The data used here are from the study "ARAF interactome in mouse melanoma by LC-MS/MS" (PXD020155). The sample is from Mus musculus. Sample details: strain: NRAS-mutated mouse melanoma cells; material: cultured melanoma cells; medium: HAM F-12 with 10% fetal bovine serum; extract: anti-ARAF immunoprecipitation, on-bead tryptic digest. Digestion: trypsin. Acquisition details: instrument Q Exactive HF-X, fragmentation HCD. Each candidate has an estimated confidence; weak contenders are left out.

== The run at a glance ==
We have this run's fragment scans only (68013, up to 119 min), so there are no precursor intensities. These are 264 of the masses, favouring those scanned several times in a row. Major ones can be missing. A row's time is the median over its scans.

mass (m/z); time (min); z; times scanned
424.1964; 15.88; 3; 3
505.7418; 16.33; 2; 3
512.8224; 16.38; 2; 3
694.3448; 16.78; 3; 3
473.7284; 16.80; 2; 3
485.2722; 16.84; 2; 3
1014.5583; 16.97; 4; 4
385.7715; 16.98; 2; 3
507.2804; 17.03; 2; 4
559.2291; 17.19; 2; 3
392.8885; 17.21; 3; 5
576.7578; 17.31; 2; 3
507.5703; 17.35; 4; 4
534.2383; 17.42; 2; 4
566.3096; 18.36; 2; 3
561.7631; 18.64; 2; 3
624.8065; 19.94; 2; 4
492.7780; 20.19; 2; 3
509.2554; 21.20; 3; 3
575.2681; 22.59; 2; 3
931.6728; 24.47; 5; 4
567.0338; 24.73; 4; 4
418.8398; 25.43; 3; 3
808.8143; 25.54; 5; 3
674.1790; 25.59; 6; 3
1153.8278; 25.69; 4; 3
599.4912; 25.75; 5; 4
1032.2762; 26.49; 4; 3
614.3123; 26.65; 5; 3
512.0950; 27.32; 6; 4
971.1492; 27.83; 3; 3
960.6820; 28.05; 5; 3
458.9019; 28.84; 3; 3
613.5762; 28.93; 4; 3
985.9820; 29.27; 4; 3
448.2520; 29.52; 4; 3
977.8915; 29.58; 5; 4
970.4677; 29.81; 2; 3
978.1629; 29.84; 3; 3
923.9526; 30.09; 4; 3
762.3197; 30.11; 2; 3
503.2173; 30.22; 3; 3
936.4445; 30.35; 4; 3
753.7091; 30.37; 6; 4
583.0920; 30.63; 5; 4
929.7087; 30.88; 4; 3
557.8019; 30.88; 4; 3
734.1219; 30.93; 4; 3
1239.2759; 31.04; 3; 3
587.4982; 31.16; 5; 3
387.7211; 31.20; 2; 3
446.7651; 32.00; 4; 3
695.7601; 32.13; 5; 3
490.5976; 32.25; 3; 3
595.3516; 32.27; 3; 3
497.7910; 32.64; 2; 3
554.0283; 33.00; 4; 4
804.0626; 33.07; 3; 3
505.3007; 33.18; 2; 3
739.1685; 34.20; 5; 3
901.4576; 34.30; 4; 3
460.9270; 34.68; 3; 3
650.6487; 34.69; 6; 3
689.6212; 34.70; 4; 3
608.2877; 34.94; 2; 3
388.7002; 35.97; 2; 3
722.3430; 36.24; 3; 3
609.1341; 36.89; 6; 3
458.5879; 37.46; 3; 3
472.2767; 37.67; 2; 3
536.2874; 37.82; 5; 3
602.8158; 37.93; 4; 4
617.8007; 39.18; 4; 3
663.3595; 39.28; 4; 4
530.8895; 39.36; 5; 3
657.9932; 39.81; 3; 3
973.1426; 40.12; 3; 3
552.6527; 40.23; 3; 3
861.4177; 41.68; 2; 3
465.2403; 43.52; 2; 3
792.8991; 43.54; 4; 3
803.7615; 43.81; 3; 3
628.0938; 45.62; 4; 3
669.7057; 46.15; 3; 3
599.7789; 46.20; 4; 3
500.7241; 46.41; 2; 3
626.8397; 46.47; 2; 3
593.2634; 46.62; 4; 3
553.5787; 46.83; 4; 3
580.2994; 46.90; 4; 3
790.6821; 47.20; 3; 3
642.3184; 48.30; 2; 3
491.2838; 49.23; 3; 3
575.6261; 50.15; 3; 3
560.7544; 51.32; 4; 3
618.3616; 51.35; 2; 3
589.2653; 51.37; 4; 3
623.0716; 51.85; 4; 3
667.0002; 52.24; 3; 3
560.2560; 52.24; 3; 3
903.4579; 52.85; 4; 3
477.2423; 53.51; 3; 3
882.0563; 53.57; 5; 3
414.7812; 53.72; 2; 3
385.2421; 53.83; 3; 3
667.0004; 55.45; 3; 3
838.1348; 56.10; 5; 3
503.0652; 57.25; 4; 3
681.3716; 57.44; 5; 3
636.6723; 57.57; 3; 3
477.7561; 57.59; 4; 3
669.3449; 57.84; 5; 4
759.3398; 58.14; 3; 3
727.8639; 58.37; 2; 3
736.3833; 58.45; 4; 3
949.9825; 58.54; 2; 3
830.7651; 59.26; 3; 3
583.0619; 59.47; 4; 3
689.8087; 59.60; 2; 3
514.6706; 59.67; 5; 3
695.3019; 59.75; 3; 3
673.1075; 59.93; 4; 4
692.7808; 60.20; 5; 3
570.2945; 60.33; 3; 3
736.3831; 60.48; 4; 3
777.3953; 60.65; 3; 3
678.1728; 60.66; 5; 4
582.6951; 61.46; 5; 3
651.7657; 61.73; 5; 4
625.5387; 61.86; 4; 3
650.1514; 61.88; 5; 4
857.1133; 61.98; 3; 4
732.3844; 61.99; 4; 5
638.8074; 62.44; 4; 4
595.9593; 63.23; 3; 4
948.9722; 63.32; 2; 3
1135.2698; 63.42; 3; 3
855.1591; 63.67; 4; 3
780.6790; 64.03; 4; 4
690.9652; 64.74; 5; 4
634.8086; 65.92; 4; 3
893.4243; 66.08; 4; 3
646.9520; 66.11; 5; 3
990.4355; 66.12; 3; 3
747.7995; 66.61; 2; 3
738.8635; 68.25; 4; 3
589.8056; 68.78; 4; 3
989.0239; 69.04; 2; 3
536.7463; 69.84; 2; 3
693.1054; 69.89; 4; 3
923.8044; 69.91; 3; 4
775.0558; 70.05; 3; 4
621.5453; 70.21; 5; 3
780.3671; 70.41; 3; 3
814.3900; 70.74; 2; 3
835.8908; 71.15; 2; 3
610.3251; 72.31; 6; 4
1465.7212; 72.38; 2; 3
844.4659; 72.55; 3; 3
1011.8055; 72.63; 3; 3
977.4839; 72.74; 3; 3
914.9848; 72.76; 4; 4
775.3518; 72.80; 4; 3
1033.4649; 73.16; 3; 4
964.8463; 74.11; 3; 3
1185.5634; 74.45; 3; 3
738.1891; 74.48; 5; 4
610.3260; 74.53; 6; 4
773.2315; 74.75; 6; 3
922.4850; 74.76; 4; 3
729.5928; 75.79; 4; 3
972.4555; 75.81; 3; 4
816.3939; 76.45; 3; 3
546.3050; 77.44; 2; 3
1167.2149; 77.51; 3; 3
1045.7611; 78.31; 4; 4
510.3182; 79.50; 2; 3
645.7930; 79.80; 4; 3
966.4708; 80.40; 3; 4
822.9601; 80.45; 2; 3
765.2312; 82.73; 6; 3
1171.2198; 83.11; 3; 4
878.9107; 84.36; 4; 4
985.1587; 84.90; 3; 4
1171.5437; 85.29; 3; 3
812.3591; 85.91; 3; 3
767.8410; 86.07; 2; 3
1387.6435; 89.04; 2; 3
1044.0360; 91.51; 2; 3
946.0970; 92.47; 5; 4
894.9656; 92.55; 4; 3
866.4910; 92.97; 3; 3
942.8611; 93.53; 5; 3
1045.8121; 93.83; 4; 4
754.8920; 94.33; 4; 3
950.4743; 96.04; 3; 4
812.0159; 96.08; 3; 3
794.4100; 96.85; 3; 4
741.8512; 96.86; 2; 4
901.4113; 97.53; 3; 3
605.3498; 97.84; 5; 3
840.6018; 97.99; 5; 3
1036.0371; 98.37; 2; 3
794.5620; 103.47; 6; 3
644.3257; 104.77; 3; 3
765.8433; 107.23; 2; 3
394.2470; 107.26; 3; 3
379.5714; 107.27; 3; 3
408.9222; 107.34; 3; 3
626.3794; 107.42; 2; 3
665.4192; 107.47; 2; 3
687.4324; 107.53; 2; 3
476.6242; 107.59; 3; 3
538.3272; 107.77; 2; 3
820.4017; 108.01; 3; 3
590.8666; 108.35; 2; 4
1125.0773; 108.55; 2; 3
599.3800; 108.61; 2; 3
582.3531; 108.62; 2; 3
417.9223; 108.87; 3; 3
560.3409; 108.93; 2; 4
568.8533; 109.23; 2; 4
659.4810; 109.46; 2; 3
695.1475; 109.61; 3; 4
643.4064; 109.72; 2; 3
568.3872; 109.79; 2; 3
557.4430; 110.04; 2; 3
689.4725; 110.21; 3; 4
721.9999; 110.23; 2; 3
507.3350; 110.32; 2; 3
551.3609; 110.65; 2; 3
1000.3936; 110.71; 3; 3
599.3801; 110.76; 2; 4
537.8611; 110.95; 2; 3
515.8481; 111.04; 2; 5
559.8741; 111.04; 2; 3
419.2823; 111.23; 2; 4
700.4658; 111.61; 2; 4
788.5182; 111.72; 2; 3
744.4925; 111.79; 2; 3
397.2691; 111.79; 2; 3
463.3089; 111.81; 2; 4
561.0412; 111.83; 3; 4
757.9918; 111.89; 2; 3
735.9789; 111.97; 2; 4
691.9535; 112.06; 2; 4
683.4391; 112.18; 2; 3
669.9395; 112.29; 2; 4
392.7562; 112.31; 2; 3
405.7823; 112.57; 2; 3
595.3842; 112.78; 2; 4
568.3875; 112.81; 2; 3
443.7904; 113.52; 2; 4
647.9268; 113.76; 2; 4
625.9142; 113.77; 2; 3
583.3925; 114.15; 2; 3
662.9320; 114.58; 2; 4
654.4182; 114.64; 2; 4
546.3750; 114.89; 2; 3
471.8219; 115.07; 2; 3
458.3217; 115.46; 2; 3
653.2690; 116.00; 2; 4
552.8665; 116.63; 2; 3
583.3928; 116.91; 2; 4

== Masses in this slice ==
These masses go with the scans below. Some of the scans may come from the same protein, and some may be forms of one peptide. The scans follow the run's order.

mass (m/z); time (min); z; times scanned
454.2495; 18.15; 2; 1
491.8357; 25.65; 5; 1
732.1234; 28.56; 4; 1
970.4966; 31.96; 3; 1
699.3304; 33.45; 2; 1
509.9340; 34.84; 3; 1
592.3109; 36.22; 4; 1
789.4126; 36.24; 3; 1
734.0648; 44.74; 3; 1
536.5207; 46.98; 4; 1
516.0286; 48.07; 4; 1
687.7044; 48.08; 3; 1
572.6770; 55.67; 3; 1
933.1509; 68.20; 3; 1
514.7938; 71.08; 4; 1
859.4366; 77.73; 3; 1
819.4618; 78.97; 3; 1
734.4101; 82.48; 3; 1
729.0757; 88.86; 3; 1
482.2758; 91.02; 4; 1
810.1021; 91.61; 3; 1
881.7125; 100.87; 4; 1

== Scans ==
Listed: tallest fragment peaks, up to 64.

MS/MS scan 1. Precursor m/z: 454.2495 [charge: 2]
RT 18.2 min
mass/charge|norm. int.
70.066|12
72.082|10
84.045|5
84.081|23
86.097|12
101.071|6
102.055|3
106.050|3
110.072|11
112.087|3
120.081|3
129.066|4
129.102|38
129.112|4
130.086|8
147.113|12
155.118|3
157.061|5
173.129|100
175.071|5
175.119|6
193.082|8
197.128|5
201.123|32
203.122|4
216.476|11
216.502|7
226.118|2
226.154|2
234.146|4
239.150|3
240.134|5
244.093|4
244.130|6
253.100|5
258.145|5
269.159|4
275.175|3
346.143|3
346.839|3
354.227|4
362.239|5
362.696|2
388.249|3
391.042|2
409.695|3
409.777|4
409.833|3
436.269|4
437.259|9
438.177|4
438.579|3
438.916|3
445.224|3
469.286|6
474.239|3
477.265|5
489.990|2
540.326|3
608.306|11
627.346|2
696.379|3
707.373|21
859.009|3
Best match: TVVMDKSK, probability 99%
Assigned peaks:
| m/z | ion |
|---|---|
| 72.082 | imm(V) |
| 84.081 | imm(K-NH3) |
| 129.102 | y1-H2O |
| 130.086 | y1-NH3 |
| 147.113 | y1 |
| 173.129 | a2 |
| 201.123 | b2 |
| 234.146 | y2 |
| 244.130 | int. DK |
| 346.143 | int. VMD |
| 362.239 | y3 |
| 474.239 | int. VMDK |
| 477.265 | y4 |
| 608.306 | y5 |
| 707.373 | y6 |

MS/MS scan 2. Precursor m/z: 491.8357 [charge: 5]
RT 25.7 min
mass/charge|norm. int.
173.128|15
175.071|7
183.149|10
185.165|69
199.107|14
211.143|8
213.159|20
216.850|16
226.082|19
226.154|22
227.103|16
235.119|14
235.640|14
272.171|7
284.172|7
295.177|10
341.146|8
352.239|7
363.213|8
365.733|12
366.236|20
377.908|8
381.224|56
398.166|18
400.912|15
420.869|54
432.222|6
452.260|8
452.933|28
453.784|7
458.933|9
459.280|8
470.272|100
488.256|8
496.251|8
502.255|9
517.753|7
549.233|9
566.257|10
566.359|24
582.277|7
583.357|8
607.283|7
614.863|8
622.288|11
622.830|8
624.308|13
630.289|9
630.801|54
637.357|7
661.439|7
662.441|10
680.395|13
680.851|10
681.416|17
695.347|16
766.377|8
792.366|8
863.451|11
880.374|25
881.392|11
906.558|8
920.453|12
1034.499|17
Best match: not identified
Some peaks fit a peptide that may have been co-isolated: VIPENGPAAQDPHK, charge 3, m/z 491.59; its peaks: b2 213.159, y2 284.172, y3 381.224, y4 496.251, y5 624.308, y6 695.347, y9 920.453, y10 1034.499

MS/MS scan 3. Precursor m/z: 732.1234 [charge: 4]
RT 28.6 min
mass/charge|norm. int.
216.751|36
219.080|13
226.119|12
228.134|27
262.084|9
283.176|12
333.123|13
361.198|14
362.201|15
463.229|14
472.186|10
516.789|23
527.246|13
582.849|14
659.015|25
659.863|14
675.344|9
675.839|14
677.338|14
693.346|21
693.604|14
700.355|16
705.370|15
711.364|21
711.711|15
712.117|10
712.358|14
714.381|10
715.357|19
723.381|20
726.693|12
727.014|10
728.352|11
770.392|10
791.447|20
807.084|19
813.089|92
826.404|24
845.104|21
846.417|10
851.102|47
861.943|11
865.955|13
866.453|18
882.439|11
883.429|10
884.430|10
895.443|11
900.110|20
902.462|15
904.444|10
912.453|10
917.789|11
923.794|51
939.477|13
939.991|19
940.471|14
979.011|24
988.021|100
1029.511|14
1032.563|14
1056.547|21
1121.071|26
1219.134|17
Best match: GVAM(+15.99)NPVEHPFGGGNH(+15.99)QHIGKPSTIRR, probability 25% / GVAM(+15.99)NPVEHPFGGGNHQHIGKP(+15.99)STIRR, probability 5%
The fragments leave the site open.
Assigned peaks, assuming the first:
| m/z | ion |
|---|---|
| 219.080 | int. AM(+15.99) |
| 228.134 | b3 |
| 262.084 | int. M(+15.99)N |
| 283.176 | int. GKP |
| 333.123 | int. AM(+15.99)N |
| 463.229 | int. PVEH |
| 472.186 | b5-NH3 |
| 582.849 | y10^2+ |
| 659.015 | y18^3+ |
| 813.089 | y22^3+ |
| 851.102 | y23^3+ |
| 865.955 | y16^2+ |
| 866.453 | y16^2+ 13C |
| 900.110 | y24^3+ |
| 917.789 | b26^3+ |
| 923.794 | y25^3+ |
| 979.011 | y18-H2O^2+ |
| 988.021 | y18^2+ |
| 1056.547 | y19^2+ |
| 1121.071 | y20^2+ |
| 1219.134 | y22^2+ |

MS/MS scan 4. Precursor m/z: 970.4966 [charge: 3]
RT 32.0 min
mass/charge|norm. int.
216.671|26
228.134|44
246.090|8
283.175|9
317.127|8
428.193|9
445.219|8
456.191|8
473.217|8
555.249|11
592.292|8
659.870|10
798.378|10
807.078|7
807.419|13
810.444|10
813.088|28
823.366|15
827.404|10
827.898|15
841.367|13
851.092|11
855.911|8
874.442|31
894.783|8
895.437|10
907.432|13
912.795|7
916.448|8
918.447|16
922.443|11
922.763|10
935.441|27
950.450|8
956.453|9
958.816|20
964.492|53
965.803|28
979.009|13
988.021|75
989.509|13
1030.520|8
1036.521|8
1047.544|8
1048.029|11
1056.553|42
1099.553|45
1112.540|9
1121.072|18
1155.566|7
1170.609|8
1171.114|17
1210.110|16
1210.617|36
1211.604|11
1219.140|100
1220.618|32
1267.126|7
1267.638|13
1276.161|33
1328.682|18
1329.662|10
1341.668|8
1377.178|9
Best match: GVAMNPVEHP(+15.99)FGGGNHQHIGKPSTIRR, probability 10% / GVAMNPVEHPFGGGNHQHIGKP(+15.99)STIRR, probability 10% / GVAMNPVEHPFGGGNH(+15.99)QHIGKPSTIRR, probability 5% / GVAMNPVEHPFGGGNHQH(+15.99)IGKPSTIRR, probability 5%
The fragments leave the site open.
Assigned peaks, assuming the first:
| m/z | ion |
|---|---|
| 228.134 | b3 |
| 246.090 | int. MN |
| 283.175 | int. GKP |
| 317.127 | int. AMN |
| 445.219 | a5 |
| 456.191 | b5-NH3 |
| 473.217 | b5 |
| 798.378 | b8 |
| 894.783 | y24^3+ |
| 935.441 | b9 |
| 964.492 | precursor-H2O^3+ |
| 979.009 | y18-H2O^2+ |
| 988.021 | y18^2+ |
| 1047.544 | y19-H2O^2+ |
| 1048.029 | y19-NH3^2+ |
| 1056.553 | y19^2+ |
| 1121.072 | y20^2+ |
| 1170.609 | y21^2+ |
| 1171.114 | y21^2+ 13C |
| 1210.617 | y22-NH3^2+ |
| 1219.140 | y22^2+ |
| 1267.638 | y23-NH3^2+ |
| 1276.161 | y23^2+ |
| 1341.668 | y24^2+ |
| 1377.178 | y25^2+ |

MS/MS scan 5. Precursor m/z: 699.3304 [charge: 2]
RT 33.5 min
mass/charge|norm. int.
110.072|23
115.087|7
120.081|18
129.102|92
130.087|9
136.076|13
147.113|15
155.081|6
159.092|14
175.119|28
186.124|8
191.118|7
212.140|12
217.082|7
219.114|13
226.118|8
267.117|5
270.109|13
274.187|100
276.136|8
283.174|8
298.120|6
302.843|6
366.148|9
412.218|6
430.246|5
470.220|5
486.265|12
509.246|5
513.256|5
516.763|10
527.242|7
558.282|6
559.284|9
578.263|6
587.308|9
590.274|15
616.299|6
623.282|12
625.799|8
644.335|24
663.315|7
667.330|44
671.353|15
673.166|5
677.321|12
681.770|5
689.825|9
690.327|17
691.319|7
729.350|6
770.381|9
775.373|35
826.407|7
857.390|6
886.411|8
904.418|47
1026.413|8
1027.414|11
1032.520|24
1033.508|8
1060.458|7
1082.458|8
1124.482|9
Best match: FAM(+15.99)KEMGTPDVR, probability 99%
Assigned peaks:
| m/z | ion |
|---|---|
| 120.081 | imm(F) |
| 175.119 | y1 |
| 191.118 | a2 |
| 219.114 | b2 |
| 274.187 | y2 |
| 276.136 | int. M(+15.99)K |
| 366.148 | b3 |
| 430.246 | b4-CH4SO |
| 486.265 | y4 |
| 516.763 | y9^2+ |
| 558.282 | y10-CH4SO^2+ |
| 559.284 | b5-CH4SO |
| 587.308 | y5 |
| 590.274 | y10^2+ |
| 623.282 | b5 |
| 625.799 | y11^2+ |
| 644.335 | y6 |
| 667.330 | precursor-CH4SO^2+ |
| 690.327 | precursor-H2O^2+ |
| 775.373 | y7 |
| 886.411 | y8-H2O |
| 904.418 | y8 |
| 1032.520 | y9 |
| 1124.482 | b10 |

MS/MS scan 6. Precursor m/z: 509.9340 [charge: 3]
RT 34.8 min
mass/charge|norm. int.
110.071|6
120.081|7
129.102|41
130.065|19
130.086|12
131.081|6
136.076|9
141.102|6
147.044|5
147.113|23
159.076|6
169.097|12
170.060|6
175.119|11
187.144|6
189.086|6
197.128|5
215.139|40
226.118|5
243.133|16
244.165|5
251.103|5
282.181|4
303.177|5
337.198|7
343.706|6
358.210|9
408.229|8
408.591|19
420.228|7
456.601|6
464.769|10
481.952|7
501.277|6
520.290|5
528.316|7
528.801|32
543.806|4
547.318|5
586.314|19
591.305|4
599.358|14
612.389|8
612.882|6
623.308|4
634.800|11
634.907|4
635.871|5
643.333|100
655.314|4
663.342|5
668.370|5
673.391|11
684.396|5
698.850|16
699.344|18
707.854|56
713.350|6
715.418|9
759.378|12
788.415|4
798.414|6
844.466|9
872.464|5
Best match: LENDQIENLRQR, probability 99%
Assigned peaks:
| m/z | ion |
|---|---|
| 175.119 | y1 |
| 215.139 | a2 |
| 243.133 | b2 |
| 303.177 | y2 |
| 343.706 | y5^2+ |
| 408.229 | y6^2+ |
| 464.769 | y7^2+ |
| 520.290 | y8-NH3^2+ |
| 528.801 | y8^2+ |
| 586.314 | y9^2+ |
| 643.333 | y10^2+ |
| 698.850 | y11-H2O^2+ |
| 699.344 | y11-NH3^2+ |
| 707.854 | y11^2+ |
| 713.350 | b6 |
| 798.414 | y6-NH3 |

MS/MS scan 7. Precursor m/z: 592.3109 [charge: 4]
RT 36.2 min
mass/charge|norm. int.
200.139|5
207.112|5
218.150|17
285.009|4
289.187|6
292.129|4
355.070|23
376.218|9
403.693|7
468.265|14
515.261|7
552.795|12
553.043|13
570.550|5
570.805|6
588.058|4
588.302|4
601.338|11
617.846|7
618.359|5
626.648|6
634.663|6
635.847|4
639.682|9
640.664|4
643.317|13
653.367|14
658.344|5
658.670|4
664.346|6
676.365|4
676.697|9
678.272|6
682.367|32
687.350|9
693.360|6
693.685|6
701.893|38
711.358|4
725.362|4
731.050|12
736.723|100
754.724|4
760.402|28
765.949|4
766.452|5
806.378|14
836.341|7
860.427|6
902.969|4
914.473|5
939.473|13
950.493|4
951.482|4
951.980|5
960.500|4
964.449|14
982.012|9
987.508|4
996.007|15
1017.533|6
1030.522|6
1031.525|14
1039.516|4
Best match: SAYQDRDKPAQIRFSNISAAK, probability 99%
Assigned peaks:
| m/z | ion |
|---|---|
| 200.139 | y2-H2O |
| 218.150 | y2 |
| 289.187 | y3 |
| 292.129 | int. YQ |
| 376.218 | y4 |
| 468.265 | y13^3+ |
| 515.261 | int. DRDK |
| 552.795 | y19^4+ |
| 553.043 | y19^4+ 13C |
| 570.550 | y20^4+ |
| 570.805 | y20^4+ 13C |
| 588.058 | precursor-NH3^4+ |
| 601.338 | y16^3+ |
| 617.846 | y11^2+ |
| 626.648 | b16^3+ |
| 639.682 | y17^3+ |
| 653.367 | y12^2+ |
| 664.346 | b17^3+ |
| 682.367 | y18^3+ |
| 687.350 | b12^2+ |
| 693.360 | b18^3+ |
| 701.893 | y13^2+ |
| 736.723 | y19^3+ |
| 760.402 | y20^3+ |
| 765.949 | y14^2+ |
| 766.452 | y14^2+ 13C |
| 939.473 | b16^2+ |
| 964.449 | b8 |
| 996.007 | b17^2+ |
| 1030.522 | b18-H2O^2+ |
| 1039.516 | b18^2+ |

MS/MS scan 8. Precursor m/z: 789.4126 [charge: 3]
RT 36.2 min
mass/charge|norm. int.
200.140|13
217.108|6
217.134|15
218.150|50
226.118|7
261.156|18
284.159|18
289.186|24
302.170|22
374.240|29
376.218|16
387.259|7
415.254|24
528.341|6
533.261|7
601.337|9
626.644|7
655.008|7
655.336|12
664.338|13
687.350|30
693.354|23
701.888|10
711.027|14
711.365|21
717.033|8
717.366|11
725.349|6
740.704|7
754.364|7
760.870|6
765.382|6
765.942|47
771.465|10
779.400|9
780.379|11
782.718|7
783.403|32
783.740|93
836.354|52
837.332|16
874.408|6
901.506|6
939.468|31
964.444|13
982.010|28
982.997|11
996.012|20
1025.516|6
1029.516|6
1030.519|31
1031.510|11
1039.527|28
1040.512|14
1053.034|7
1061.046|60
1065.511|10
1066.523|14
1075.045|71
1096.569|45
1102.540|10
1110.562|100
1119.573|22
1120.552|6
The same neutral mass as scan 7, in a different charge state and at about the same time. Recurring here: scan 7's b16^2+, b17^2+, b18^2+, y2, y3, y4, y13^2+ and y14^2+.
Best match: SAYQDRDKPAQIRFSNISAAK, probability 99%
Assigned peaks:
| m/z | ion |
|---|---|
| 200.140 | y2-H2O |
| 218.150 | y2 |
| 289.186 | y3 |
| 376.218 | y4 |
| 687.350 | b12^2+ |
| 701.888 | y13^2+ |
| 765.942 | y14^2+ |
| 783.403 | precursor-H2O^3+ |
| 783.740 | precursor-NH3^3+ |
| 836.354 | b7 |
| 901.506 | y16^2+ |
| 939.468 | b16^2+ |
| 964.444 | b8 |
| 996.012 | b17^2+ |
| 1030.519 | b18-H2O^2+ |
| 1039.527 | b18^2+ |
| 1066.523 | b19-NH3^2+ |
| 1075.045 | b19^2+ |
| 1110.562 | b20^2+ |

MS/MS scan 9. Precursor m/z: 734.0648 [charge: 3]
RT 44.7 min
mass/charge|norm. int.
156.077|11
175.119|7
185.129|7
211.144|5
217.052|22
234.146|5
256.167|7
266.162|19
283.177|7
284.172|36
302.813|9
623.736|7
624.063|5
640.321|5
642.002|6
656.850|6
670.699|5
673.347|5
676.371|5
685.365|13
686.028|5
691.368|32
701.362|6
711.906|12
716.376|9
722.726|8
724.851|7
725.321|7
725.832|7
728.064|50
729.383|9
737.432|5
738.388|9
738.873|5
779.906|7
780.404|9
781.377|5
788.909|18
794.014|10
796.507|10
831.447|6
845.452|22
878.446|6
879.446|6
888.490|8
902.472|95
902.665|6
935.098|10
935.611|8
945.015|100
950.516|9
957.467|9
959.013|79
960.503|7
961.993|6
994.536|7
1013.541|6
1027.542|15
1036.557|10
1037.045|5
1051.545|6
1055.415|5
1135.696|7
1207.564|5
Best match: GRSAINEVVTREYTINIHK, probability 90%
Assigned peaks:
| m/z | ion |
|---|---|
| 185.129 | int. AI |
| 266.162 | y2-H2O |
| 284.172 | y2 |
| 656.850 | b12^2+ |
| 728.064 | precursor-H2O^3+ |
| 729.383 | b13-H2O^2+ |
| 738.388 | b13^2+ |
| 779.906 | b14-H2O^2+ |
| 780.404 | b14-NH3^2+ |
| 788.909 | b14^2+ |
| 845.452 | b15^2+ |
| 888.490 | y7 |
| 902.472 | b16^2+ |
| 950.516 | y16^2+ |
| 959.013 | b17^2+ |
| 1027.542 | b10 |

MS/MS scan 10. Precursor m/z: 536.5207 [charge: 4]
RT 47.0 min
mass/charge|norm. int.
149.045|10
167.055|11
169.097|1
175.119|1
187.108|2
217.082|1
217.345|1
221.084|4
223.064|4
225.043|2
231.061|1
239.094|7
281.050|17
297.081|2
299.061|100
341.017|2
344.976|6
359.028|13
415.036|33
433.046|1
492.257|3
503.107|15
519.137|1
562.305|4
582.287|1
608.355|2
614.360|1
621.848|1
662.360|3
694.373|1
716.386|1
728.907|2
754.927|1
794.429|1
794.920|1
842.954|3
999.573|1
Best match: VDDEPMDVDKGPGSAKELIK, probability 90%
Assigned peaks:
| m/z | ion |
|---|---|
| 187.108 | a2 |
| 562.305 | y16^3+ |
| 728.907 | y14^2+ |
| 794.429 | y15^2+ |
| 842.954 | y16^2+ |

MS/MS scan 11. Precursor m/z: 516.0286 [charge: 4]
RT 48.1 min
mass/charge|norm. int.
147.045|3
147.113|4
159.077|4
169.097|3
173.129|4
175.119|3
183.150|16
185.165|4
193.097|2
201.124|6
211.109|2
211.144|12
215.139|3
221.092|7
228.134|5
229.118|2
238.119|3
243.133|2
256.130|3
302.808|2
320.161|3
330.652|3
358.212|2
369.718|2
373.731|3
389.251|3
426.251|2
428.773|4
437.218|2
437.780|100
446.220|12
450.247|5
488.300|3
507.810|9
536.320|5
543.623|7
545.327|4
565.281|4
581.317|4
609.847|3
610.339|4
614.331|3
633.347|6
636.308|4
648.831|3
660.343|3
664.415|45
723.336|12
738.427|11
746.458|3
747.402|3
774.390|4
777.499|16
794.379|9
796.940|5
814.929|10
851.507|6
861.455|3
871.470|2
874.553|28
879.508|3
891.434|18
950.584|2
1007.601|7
Best match: YGVLPDRGIAKPASADFQR, probability 99%
Assigned peaks:
| m/z | ion |
|---|---|
| 175.119 | y1 |
| 193.097 | a2 |
| 221.092 | b2 |
| 238.119 | int. PAS-H2O |
| 256.130 | int. PAS |
| 320.161 | b3 |
| 437.218 | y8-H2O^2+ |
| 446.220 | y8^2+ |
| 450.247 | y3 |
| 543.623 | y15^3+ |
| 581.317 | y16^3+ |
| 633.347 | y18^3+ |
| 636.308 | y5 |
| 723.336 | y6 |
| 794.379 | y7 |
| 814.929 | y15^2+ |
| 871.470 | y16^2+ |
| 891.434 | y8 |

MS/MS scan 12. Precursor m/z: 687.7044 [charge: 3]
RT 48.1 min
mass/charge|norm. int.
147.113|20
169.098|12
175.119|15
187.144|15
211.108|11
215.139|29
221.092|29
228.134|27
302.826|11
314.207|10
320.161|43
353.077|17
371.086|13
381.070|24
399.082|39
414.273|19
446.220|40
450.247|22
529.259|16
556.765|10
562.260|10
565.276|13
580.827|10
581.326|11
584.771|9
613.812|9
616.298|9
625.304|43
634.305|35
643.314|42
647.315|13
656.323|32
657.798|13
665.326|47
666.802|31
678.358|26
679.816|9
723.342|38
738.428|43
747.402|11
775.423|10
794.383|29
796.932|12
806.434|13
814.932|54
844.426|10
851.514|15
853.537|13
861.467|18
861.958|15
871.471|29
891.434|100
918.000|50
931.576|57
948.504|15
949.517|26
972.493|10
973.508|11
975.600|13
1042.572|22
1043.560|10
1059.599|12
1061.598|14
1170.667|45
Same neutral mass as scan 11, in a different charge state and at about the same time. Shared peaks include scan 11's y1, y3, y6, y7, y8, y8^2+, y15^2+ and y16^2+.
Best match: YGVLPDRGIAKPASADFQR, probability 90%
Assigned peaks:
| m/z | ion |
|---|---|
| 175.119 | y1 |
| 221.092 | b2 |
| 320.161 | b3 |
| 446.220 | y8^2+ |
| 450.247 | y3 |
| 565.276 | y4 |
| 723.342 | y6 |
| 794.383 | y7 |
| 806.434 | b16^2+ |
| 814.932 | y15^2+ |
| 871.471 | y16^2+ |
| 891.434 | y8 |
| 949.517 | y18^2+ |
| 1042.572 | b10 |
| 1170.667 | b11 |

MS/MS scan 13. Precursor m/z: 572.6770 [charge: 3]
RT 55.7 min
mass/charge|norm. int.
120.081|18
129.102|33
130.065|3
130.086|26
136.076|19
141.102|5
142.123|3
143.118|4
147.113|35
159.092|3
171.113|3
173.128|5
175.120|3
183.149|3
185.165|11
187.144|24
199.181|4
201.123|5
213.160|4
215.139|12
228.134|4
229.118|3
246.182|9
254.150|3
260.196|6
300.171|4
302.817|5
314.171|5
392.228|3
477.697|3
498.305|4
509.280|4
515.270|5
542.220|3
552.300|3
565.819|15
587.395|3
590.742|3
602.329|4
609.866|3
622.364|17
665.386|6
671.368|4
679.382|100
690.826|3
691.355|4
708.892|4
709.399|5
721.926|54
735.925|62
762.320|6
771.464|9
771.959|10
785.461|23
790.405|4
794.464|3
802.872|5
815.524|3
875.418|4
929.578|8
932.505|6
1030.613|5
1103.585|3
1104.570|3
Best match: VLREERAYILNLVK, probability 99%
Assigned peaks:
| m/z | ion |
|---|---|
| 129.102 | y1-H2O |
| 130.086 | y1-NH3 |
| 136.076 | imm(Y) |
| 147.113 | y1 |
| 185.165 | a2 |
| 213.160 | b2 |
| 228.134 | int. LN |
| 246.182 | y2 |
| 392.228 | b6^2+ |
| 498.305 | b4 |
| 509.280 | b8^2+ |
| 565.819 | b9^2+ |
| 609.866 | y10^2+ |
| 622.364 | b10^2+ |
| 665.386 | y11-H2O^2+ |
| 679.382 | b11^2+ |
| 735.925 | b12^2+ |
| 785.461 | b13^2+ |

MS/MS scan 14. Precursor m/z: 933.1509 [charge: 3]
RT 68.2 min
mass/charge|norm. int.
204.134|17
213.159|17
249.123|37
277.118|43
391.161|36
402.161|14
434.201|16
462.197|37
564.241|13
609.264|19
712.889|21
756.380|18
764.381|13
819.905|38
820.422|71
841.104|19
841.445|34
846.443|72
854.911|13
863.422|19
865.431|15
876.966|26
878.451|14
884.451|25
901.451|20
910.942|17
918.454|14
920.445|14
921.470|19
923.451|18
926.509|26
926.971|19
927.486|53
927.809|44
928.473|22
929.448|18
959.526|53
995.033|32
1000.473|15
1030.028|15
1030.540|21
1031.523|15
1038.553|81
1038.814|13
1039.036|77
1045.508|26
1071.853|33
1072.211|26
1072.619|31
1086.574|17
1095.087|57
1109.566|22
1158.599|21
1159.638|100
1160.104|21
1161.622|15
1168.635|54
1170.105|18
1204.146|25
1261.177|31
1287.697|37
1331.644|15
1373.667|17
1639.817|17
Best match: FENAFLSHVISQHQSLLGNIRSDGK, probability 99%
Assigned peaks:
| m/z | ion |
|---|---|
| 204.134 | y2 |
| 213.159 | int. VI |
| 249.123 | a2 |
| 277.118 | b2 |
| 391.161 | b3 |
| 434.201 | a4 |
| 462.197 | b4 |
| 609.264 | b5 |
| 712.889 | y13^2+ |
| 819.905 | b14^2+ |
| 820.422 | y15^2+ |
| 846.443 | y8 |
| 854.911 | b15-NH3^2+ |
| 863.422 | b15^2+ |
| 876.966 | y16^2+ |
| 910.942 | b16-H2O^2+ |
| 926.509 | y17^2+ |
| 927.486 | precursor-NH3^3+ |
| 959.526 | y9 |
| 995.033 | y18^2+ |
| 1030.028 | y19-NH3^2+ |
| 1038.553 | y19^2+ |
| 1045.508 | b9 |
| 1072.619 | y10 |
| 1086.574 | y20-NH3^2+ |
| 1095.087 | y20^2+ |
| 1109.566 | b20-H2O^2+ |
| 1158.599 | b10 |
| 1159.638 | y11 |
| 1160.104 | y21-NH3^2+ |
| 1168.635 | y21^2+ |
| 1204.146 | y22^2+ |
| 1261.177 | y23^2+ |
| 1287.697 | y12 |
| 1373.667 | b12 |

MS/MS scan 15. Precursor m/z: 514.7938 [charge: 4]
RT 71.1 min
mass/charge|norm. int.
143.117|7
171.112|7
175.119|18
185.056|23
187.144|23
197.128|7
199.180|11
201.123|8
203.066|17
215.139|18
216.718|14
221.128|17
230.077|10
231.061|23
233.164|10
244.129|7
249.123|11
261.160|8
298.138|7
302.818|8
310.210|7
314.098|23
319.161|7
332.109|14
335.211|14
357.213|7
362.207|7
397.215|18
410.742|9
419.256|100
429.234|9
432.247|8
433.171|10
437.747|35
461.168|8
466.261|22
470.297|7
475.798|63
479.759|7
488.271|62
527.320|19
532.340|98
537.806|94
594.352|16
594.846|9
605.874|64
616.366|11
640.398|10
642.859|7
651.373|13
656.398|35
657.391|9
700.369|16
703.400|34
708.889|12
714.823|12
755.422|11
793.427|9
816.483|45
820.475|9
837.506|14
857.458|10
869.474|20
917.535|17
Best match: KDLIGIDNLVTPGREFIR, probability 99%
Assigned peaks:
| m/z | ion |
|---|---|
| 175.119 | y1 |
| 244.129 | b2 |
| 357.213 | b3 |
| 429.234 | y7-NH3^2+ |
| 437.747 | y7^2+ |
| 470.297 | b4 |
| 479.759 | y8-NH3^2+ |
| 488.271 | y8^2+ |
| 527.320 | b5 |
| 537.806 | y9^2+ |
| 594.352 | y10^2+ |
| 640.398 | b6 |
| 642.859 | y11-NH3^2+ |
| 651.373 | y11^2+ |
| 700.369 | y12-NH3^2+ |
| 708.889 | y12^2+ |
| 755.422 | b7 |
| 857.458 | y7-NH3 |
| 869.474 | b8 |

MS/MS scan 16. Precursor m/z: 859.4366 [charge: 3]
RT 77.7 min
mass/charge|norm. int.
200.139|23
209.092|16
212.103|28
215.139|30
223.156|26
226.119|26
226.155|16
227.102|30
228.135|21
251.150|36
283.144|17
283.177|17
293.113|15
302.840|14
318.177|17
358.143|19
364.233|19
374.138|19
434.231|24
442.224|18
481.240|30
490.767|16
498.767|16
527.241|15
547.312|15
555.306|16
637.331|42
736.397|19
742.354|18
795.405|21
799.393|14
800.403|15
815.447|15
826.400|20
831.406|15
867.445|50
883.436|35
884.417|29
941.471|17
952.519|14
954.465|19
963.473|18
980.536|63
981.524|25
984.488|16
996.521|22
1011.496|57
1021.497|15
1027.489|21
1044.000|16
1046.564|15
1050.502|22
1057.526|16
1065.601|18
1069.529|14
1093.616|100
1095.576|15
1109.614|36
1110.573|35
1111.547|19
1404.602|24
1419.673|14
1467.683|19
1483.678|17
Best match: THLRDMIILPEMVGSM(+15.99)VGVYNGK, probability 50% / THLRDMIILPEM(+15.99)VGSMVGVYNGK, probability 25% / THLRDM(+15.99)IILPEMVGSMVGVYNGK, probability 15%
The fragments leave the site open.
Assigned peaks, assuming the first:
| m/z | ion |
|---|---|
| 318.177 | y3 |
| 358.143 | int. PEM |
| 434.231 | b7^2+ |
| 442.224 | y8^2+ |
| 481.240 | y4 |
| 490.767 | b8^2+ |
| 547.312 | b9^2+ |
| 637.331 | y6 |
| 736.397 | y7 |
| 742.354 | y14^2+ |
| 795.405 | b14-NH3^2+ |
| 867.445 | b7 |
| 883.436 | y8 |
| 980.536 | b8 |
| 1027.489 | y10 |
| 1093.616 | b9 |
| 1483.678 | y14 |

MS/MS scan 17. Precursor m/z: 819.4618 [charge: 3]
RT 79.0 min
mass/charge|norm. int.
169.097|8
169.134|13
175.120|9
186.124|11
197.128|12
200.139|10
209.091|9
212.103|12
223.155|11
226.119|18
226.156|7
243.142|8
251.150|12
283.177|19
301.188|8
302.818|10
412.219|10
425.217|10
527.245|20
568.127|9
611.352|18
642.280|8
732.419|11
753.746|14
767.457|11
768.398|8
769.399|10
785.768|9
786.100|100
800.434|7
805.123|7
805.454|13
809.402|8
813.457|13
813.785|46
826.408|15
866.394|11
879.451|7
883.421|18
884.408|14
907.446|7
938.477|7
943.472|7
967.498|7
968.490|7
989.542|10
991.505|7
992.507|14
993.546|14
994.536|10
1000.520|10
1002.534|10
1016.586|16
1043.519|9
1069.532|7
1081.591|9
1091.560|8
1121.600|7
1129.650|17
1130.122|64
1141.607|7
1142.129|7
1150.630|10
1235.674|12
Best match: RALIAGGGAPEIELALRLTEYSR, probability 90%
Assigned peaks:
| m/z | ion |
|---|---|
| 175.120 | y1 |
| 226.119 | int. GAP |
| 283.177 | b6-NH3^2+ |
| 425.217 | y3 |
| 611.352 | y10^2+ |
| 732.419 | y12^2+ |
| 767.457 | b9 |
| 768.398 | y6 |
| 813.457 | precursor-H2O^3+ |
| 813.785 | precursor-NH3^3+ |
| 993.546 | b11 |
| 1016.586 | b20^2+ |
| 1142.129 | y22-NH3^2+ |
| 1150.630 | y22^2+ |
| 1235.674 | b13 |

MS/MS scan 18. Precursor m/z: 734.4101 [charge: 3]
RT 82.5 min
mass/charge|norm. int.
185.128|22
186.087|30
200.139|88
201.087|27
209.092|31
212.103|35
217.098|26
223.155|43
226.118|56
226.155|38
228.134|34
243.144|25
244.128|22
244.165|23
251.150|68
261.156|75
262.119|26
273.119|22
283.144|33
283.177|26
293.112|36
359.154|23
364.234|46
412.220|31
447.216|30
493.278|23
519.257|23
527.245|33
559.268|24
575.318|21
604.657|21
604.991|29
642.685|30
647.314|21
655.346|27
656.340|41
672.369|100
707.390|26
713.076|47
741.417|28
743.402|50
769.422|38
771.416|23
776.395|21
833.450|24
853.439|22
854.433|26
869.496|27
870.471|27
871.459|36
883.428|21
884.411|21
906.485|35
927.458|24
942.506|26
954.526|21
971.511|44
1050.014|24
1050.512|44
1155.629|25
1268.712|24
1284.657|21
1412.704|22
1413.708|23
Best match: SILRDALSDLALHFLNKM(+15.99)K, probability 60%
Assigned peaks:
| m/z | ion |
|---|---|
| 519.257 | y4-NH3 |
| 713.076 | precursor-CH4SO^3+ |
| 869.496 | y7-CH4SO |
| 954.526 | b17^2+ |
| 971.511 | b9 |
| 1155.629 | b11 |
| 1268.712 | b12 |

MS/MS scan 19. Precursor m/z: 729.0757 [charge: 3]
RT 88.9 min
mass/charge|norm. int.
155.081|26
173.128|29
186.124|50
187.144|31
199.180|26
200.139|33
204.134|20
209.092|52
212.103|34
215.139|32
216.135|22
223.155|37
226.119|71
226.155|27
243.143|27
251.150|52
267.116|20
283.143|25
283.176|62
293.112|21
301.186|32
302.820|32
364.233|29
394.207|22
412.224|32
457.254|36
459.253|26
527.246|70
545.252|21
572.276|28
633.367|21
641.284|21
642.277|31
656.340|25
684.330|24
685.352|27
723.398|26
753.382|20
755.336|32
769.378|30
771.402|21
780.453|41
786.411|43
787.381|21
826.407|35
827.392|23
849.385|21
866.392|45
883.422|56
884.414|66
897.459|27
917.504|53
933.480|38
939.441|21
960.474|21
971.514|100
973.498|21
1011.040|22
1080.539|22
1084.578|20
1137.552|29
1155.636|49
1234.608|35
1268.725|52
Best match: SILRDALSDLALHFLNKMK, probability 90%
Assigned peaks:
| m/z | ion |
|---|---|
| 173.128 | a2 |
| 459.253 | y7^2+ |
| 633.367 | y5 |
| 723.398 | precursor-NH3^3+ |
| 780.453 | y6 |
| 917.504 | y7 |
| 971.514 | b9 |
| 1011.040 | b18-H2O^2+ |
| 1084.578 | b10 |
| 1155.636 | b11 |
| 1268.725 | b12 |

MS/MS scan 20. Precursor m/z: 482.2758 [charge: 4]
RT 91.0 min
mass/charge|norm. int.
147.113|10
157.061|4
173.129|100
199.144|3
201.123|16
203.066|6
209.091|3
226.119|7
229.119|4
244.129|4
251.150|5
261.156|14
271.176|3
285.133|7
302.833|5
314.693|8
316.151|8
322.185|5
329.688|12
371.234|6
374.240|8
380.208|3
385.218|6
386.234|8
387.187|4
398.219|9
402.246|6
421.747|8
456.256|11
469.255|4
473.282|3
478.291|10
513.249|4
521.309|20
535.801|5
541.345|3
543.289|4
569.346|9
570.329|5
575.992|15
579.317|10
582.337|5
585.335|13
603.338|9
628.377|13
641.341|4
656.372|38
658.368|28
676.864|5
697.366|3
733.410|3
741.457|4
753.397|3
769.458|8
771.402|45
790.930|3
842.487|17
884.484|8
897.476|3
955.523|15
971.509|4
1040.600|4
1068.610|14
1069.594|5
Relative to scan 19, this peptide measures about 259.13 Da lighter. Shared peaks include scan 19's b9. Moved by the same mass, divided by the ion's charge: that scan's y5 to 374.240 (y3 here), y7 to 658.368 (y5 here), y7^2+ to 329.688 (y5^2+ here).
Best match: SILRDALSDLALHFLNK, probability 99%
Assigned peaks:
| m/z | ion |
|---|---|
| 147.113 | y1 |
| 173.129 | a2 |
| 201.123 | b2 |
| 203.066 | int. SD |
| 229.119 | int. DL |
| 244.129 | y2-NH3 |
| 251.150 | int. LH |
| 261.156 | y2 |
| 285.133 | int. HF |
| 316.151 | int. LSD |
| 322.185 | int. ALH |
| 329.688 | y5^2+ |
| 374.240 | y3 |
| 385.218 | int. LRD |
| 386.234 | y6^2+ |
| 387.187 | int. DALS |
| 398.219 | int. LHF |
| 421.747 | y7^2+ |
| 456.256 | int. LRDA |
| 469.255 | int. ALHF |
| 478.291 | y8^2+ |
| 521.309 | y4 |
| 535.801 | y9^2+ |
| 575.992 | y15^3+ |
| 579.317 | y10^2+ |
| 585.335 | b5 |
| 628.377 | a6 |
| 641.341 | y5-NH3 |
| 656.372 | b6 |
| 658.368 | y5 |
| 741.457 | a7 |
| 769.458 | b7 |
| 842.487 | y7 |
| 971.509 | b9 |

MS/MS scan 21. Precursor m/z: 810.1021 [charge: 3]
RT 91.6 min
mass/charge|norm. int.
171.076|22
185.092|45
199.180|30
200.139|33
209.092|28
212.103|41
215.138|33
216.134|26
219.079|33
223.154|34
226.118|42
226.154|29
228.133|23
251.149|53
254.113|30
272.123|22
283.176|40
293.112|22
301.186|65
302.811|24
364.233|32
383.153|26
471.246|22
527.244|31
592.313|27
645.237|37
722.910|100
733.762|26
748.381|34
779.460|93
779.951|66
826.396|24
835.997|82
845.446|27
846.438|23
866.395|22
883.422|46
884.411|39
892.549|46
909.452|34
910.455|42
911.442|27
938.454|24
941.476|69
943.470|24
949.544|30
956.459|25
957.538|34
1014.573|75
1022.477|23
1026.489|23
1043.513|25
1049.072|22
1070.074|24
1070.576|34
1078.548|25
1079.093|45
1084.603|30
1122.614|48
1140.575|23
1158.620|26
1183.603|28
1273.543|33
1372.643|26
Best match: (+42.01)-AASEDELLLPRLPELFETSKK, probability 90%
Assigned peaks:
| m/z | ion |
|---|---|
| 185.092 | b2 |
| 254.113 | b3-H2O |
| 272.123 | b3 |
| 383.153 | b4-H2O |
| 471.246 | int. DELL |
| 645.237 | b6 |
| 722.910 | y12^2+ |
| 779.460 | y13^2+ |
| 835.997 | y14^2+ |
| 845.446 | b15^2+ |
| 892.549 | y15^2+ |
| 1014.573 | y17^2+ |
| 1070.074 | y18-H2O^2+ |
| 1070.576 | y18-NH3^2+ |
| 1079.093 | y18^2+ |
| 1122.614 | y19^2+ |

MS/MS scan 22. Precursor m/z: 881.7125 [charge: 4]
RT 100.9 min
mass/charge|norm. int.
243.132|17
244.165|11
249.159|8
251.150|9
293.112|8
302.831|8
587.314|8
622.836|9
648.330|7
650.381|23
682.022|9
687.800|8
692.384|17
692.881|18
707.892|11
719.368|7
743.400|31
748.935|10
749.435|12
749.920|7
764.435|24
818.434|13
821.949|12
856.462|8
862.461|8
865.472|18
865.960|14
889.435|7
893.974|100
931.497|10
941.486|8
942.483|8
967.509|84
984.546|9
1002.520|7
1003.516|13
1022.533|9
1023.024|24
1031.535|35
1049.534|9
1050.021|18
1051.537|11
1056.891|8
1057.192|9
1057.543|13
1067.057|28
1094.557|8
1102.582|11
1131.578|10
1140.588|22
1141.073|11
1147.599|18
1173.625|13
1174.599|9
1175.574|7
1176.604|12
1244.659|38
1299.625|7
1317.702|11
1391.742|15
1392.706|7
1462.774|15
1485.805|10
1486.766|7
Best match: LELAQYREVAAFAQFGSDLDAATQQLLSRGVR, probability 90%
Assigned peaks:
| m/z | ion |
|---|---|
| 243.132 | b2 |
| 587.314 | b10^2+ |
| 622.836 | b11^2+ |
| 650.381 | y12^2+ |
| 707.892 | y13^2+ |
| 764.435 | y14^2+ |
| 821.949 | y15^2+ |
| 856.462 | b7-H2O |
| 865.472 | y16^2+ |
| 889.435 | b16-NH3^2+ |
| 893.974 | y17^2+ |
| 941.486 | b17^2+ |
| 967.509 | y18^2+ |
| 1003.516 | b8 |
| 1022.533 | y19-H2O^2+ |
| 1023.024 | y19-NH3^2+ |
| 1031.535 | y19^2+ |
| 1056.891 | y29^3+ |
| 1067.057 | y20^2+ |
| 1094.557 | y30^3+ |
| 1102.582 | b9 |
| 1131.578 | y21-H2O^2+ |
| 1140.588 | y21^2+ |
| 1173.625 | b10 |
| 1175.574 | b22-NH3^2+ |
| 1244.659 | b11 |
| 1391.742 | b12 |
| 1462.774 | b13 |

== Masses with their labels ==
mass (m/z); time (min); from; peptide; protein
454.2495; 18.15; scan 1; TVVMDKSK; Safb (or a close relative)
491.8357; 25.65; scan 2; unknown; -
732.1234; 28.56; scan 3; GVAM(+15.99)NPVEHPFGGGNH(+15.99)QHIGKPSTIRR (only a guess); Rpl8, if the peptide is right
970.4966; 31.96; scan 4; GVAMNPVEHP(+15.99)FGGGNHQHIGKPSTIRR (only a guess); Rpl8, if the peptide is right
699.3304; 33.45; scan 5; FAM(+15.99)KEMGTPDVR; Rpl31
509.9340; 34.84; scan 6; LENDQIENLRQR; Mars1
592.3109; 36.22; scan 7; SAYQDRDKPAQIRFSNISAAK; Cct4
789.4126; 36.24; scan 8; SAYQDRDKPAQIRFSNISAAK; Cct4
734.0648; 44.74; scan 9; GRSAINEVVTREYTINIHK; Rpl31
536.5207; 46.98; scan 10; VDDEPMDVDKGPGSAKELIK; Ik
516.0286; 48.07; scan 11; YGVLPDRGIAKPASADFQR; Igbp1
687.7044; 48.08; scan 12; YGVLPDRGIAKPASADFQR; Igbp1
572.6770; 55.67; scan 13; VLREERAYILNLVK; Cct4
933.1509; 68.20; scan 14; FENAFLSHVISQHQSLLGNIRSDGK; Atp5f1a
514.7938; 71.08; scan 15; KDLIGIDNLVTPGREFIR; Farp1
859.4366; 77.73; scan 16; THLRDMIILPEMVGSM(+15.99)VGVYNGK (site uncertain); Rps15
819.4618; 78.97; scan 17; RALIAGGGAPEIELALRLTEYSR; Cct4
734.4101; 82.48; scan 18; SILRDALSDLALHFLNKM(+15.99)K (uncertain); Cct4, if the peptide is right
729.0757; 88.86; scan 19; SILRDALSDLALHFLNKMK; Cct4
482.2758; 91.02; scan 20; SILRDALSDLALHFLNK; Cct4
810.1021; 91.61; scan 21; (+42.01)-AASEDELLLPRLPELFETSKK; Igbp1
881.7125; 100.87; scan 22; LELAQYREVAAFAQFGSDLDAATQQLLSRGVR; Atp5f1a

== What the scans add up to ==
- Scans 5 and 9: 2 peptides of Large ribosomal subunit protein eL31 (Rpl31, P62900). These scans cover residues 13-31 and 52-63 of its 125 residues.
- Scans 7, 8, 13, 17, 19 and 20: 5 peptides of T-complex protein 1 subunit delta (Cct4, P80315). These scans cover residues 22-42, 275-288, 303-321 and 419-441 of its 539 residues. Scan 18 may belong here too.
- Scans 11, 12 and 21: 2 peptides of Immunoglobulin-binding protein 1 (Igbp1, Q61249). These scans cover residues 2-22 and 278-296 of its 340 residues.
- Scans 14 and 22: 2 peptides of ATP synthase F(1) complex subunit alpha, mitochondrial (Atp5f1a, Q03265). These scans cover residues 435-466 and 507-531 of its 553 residues.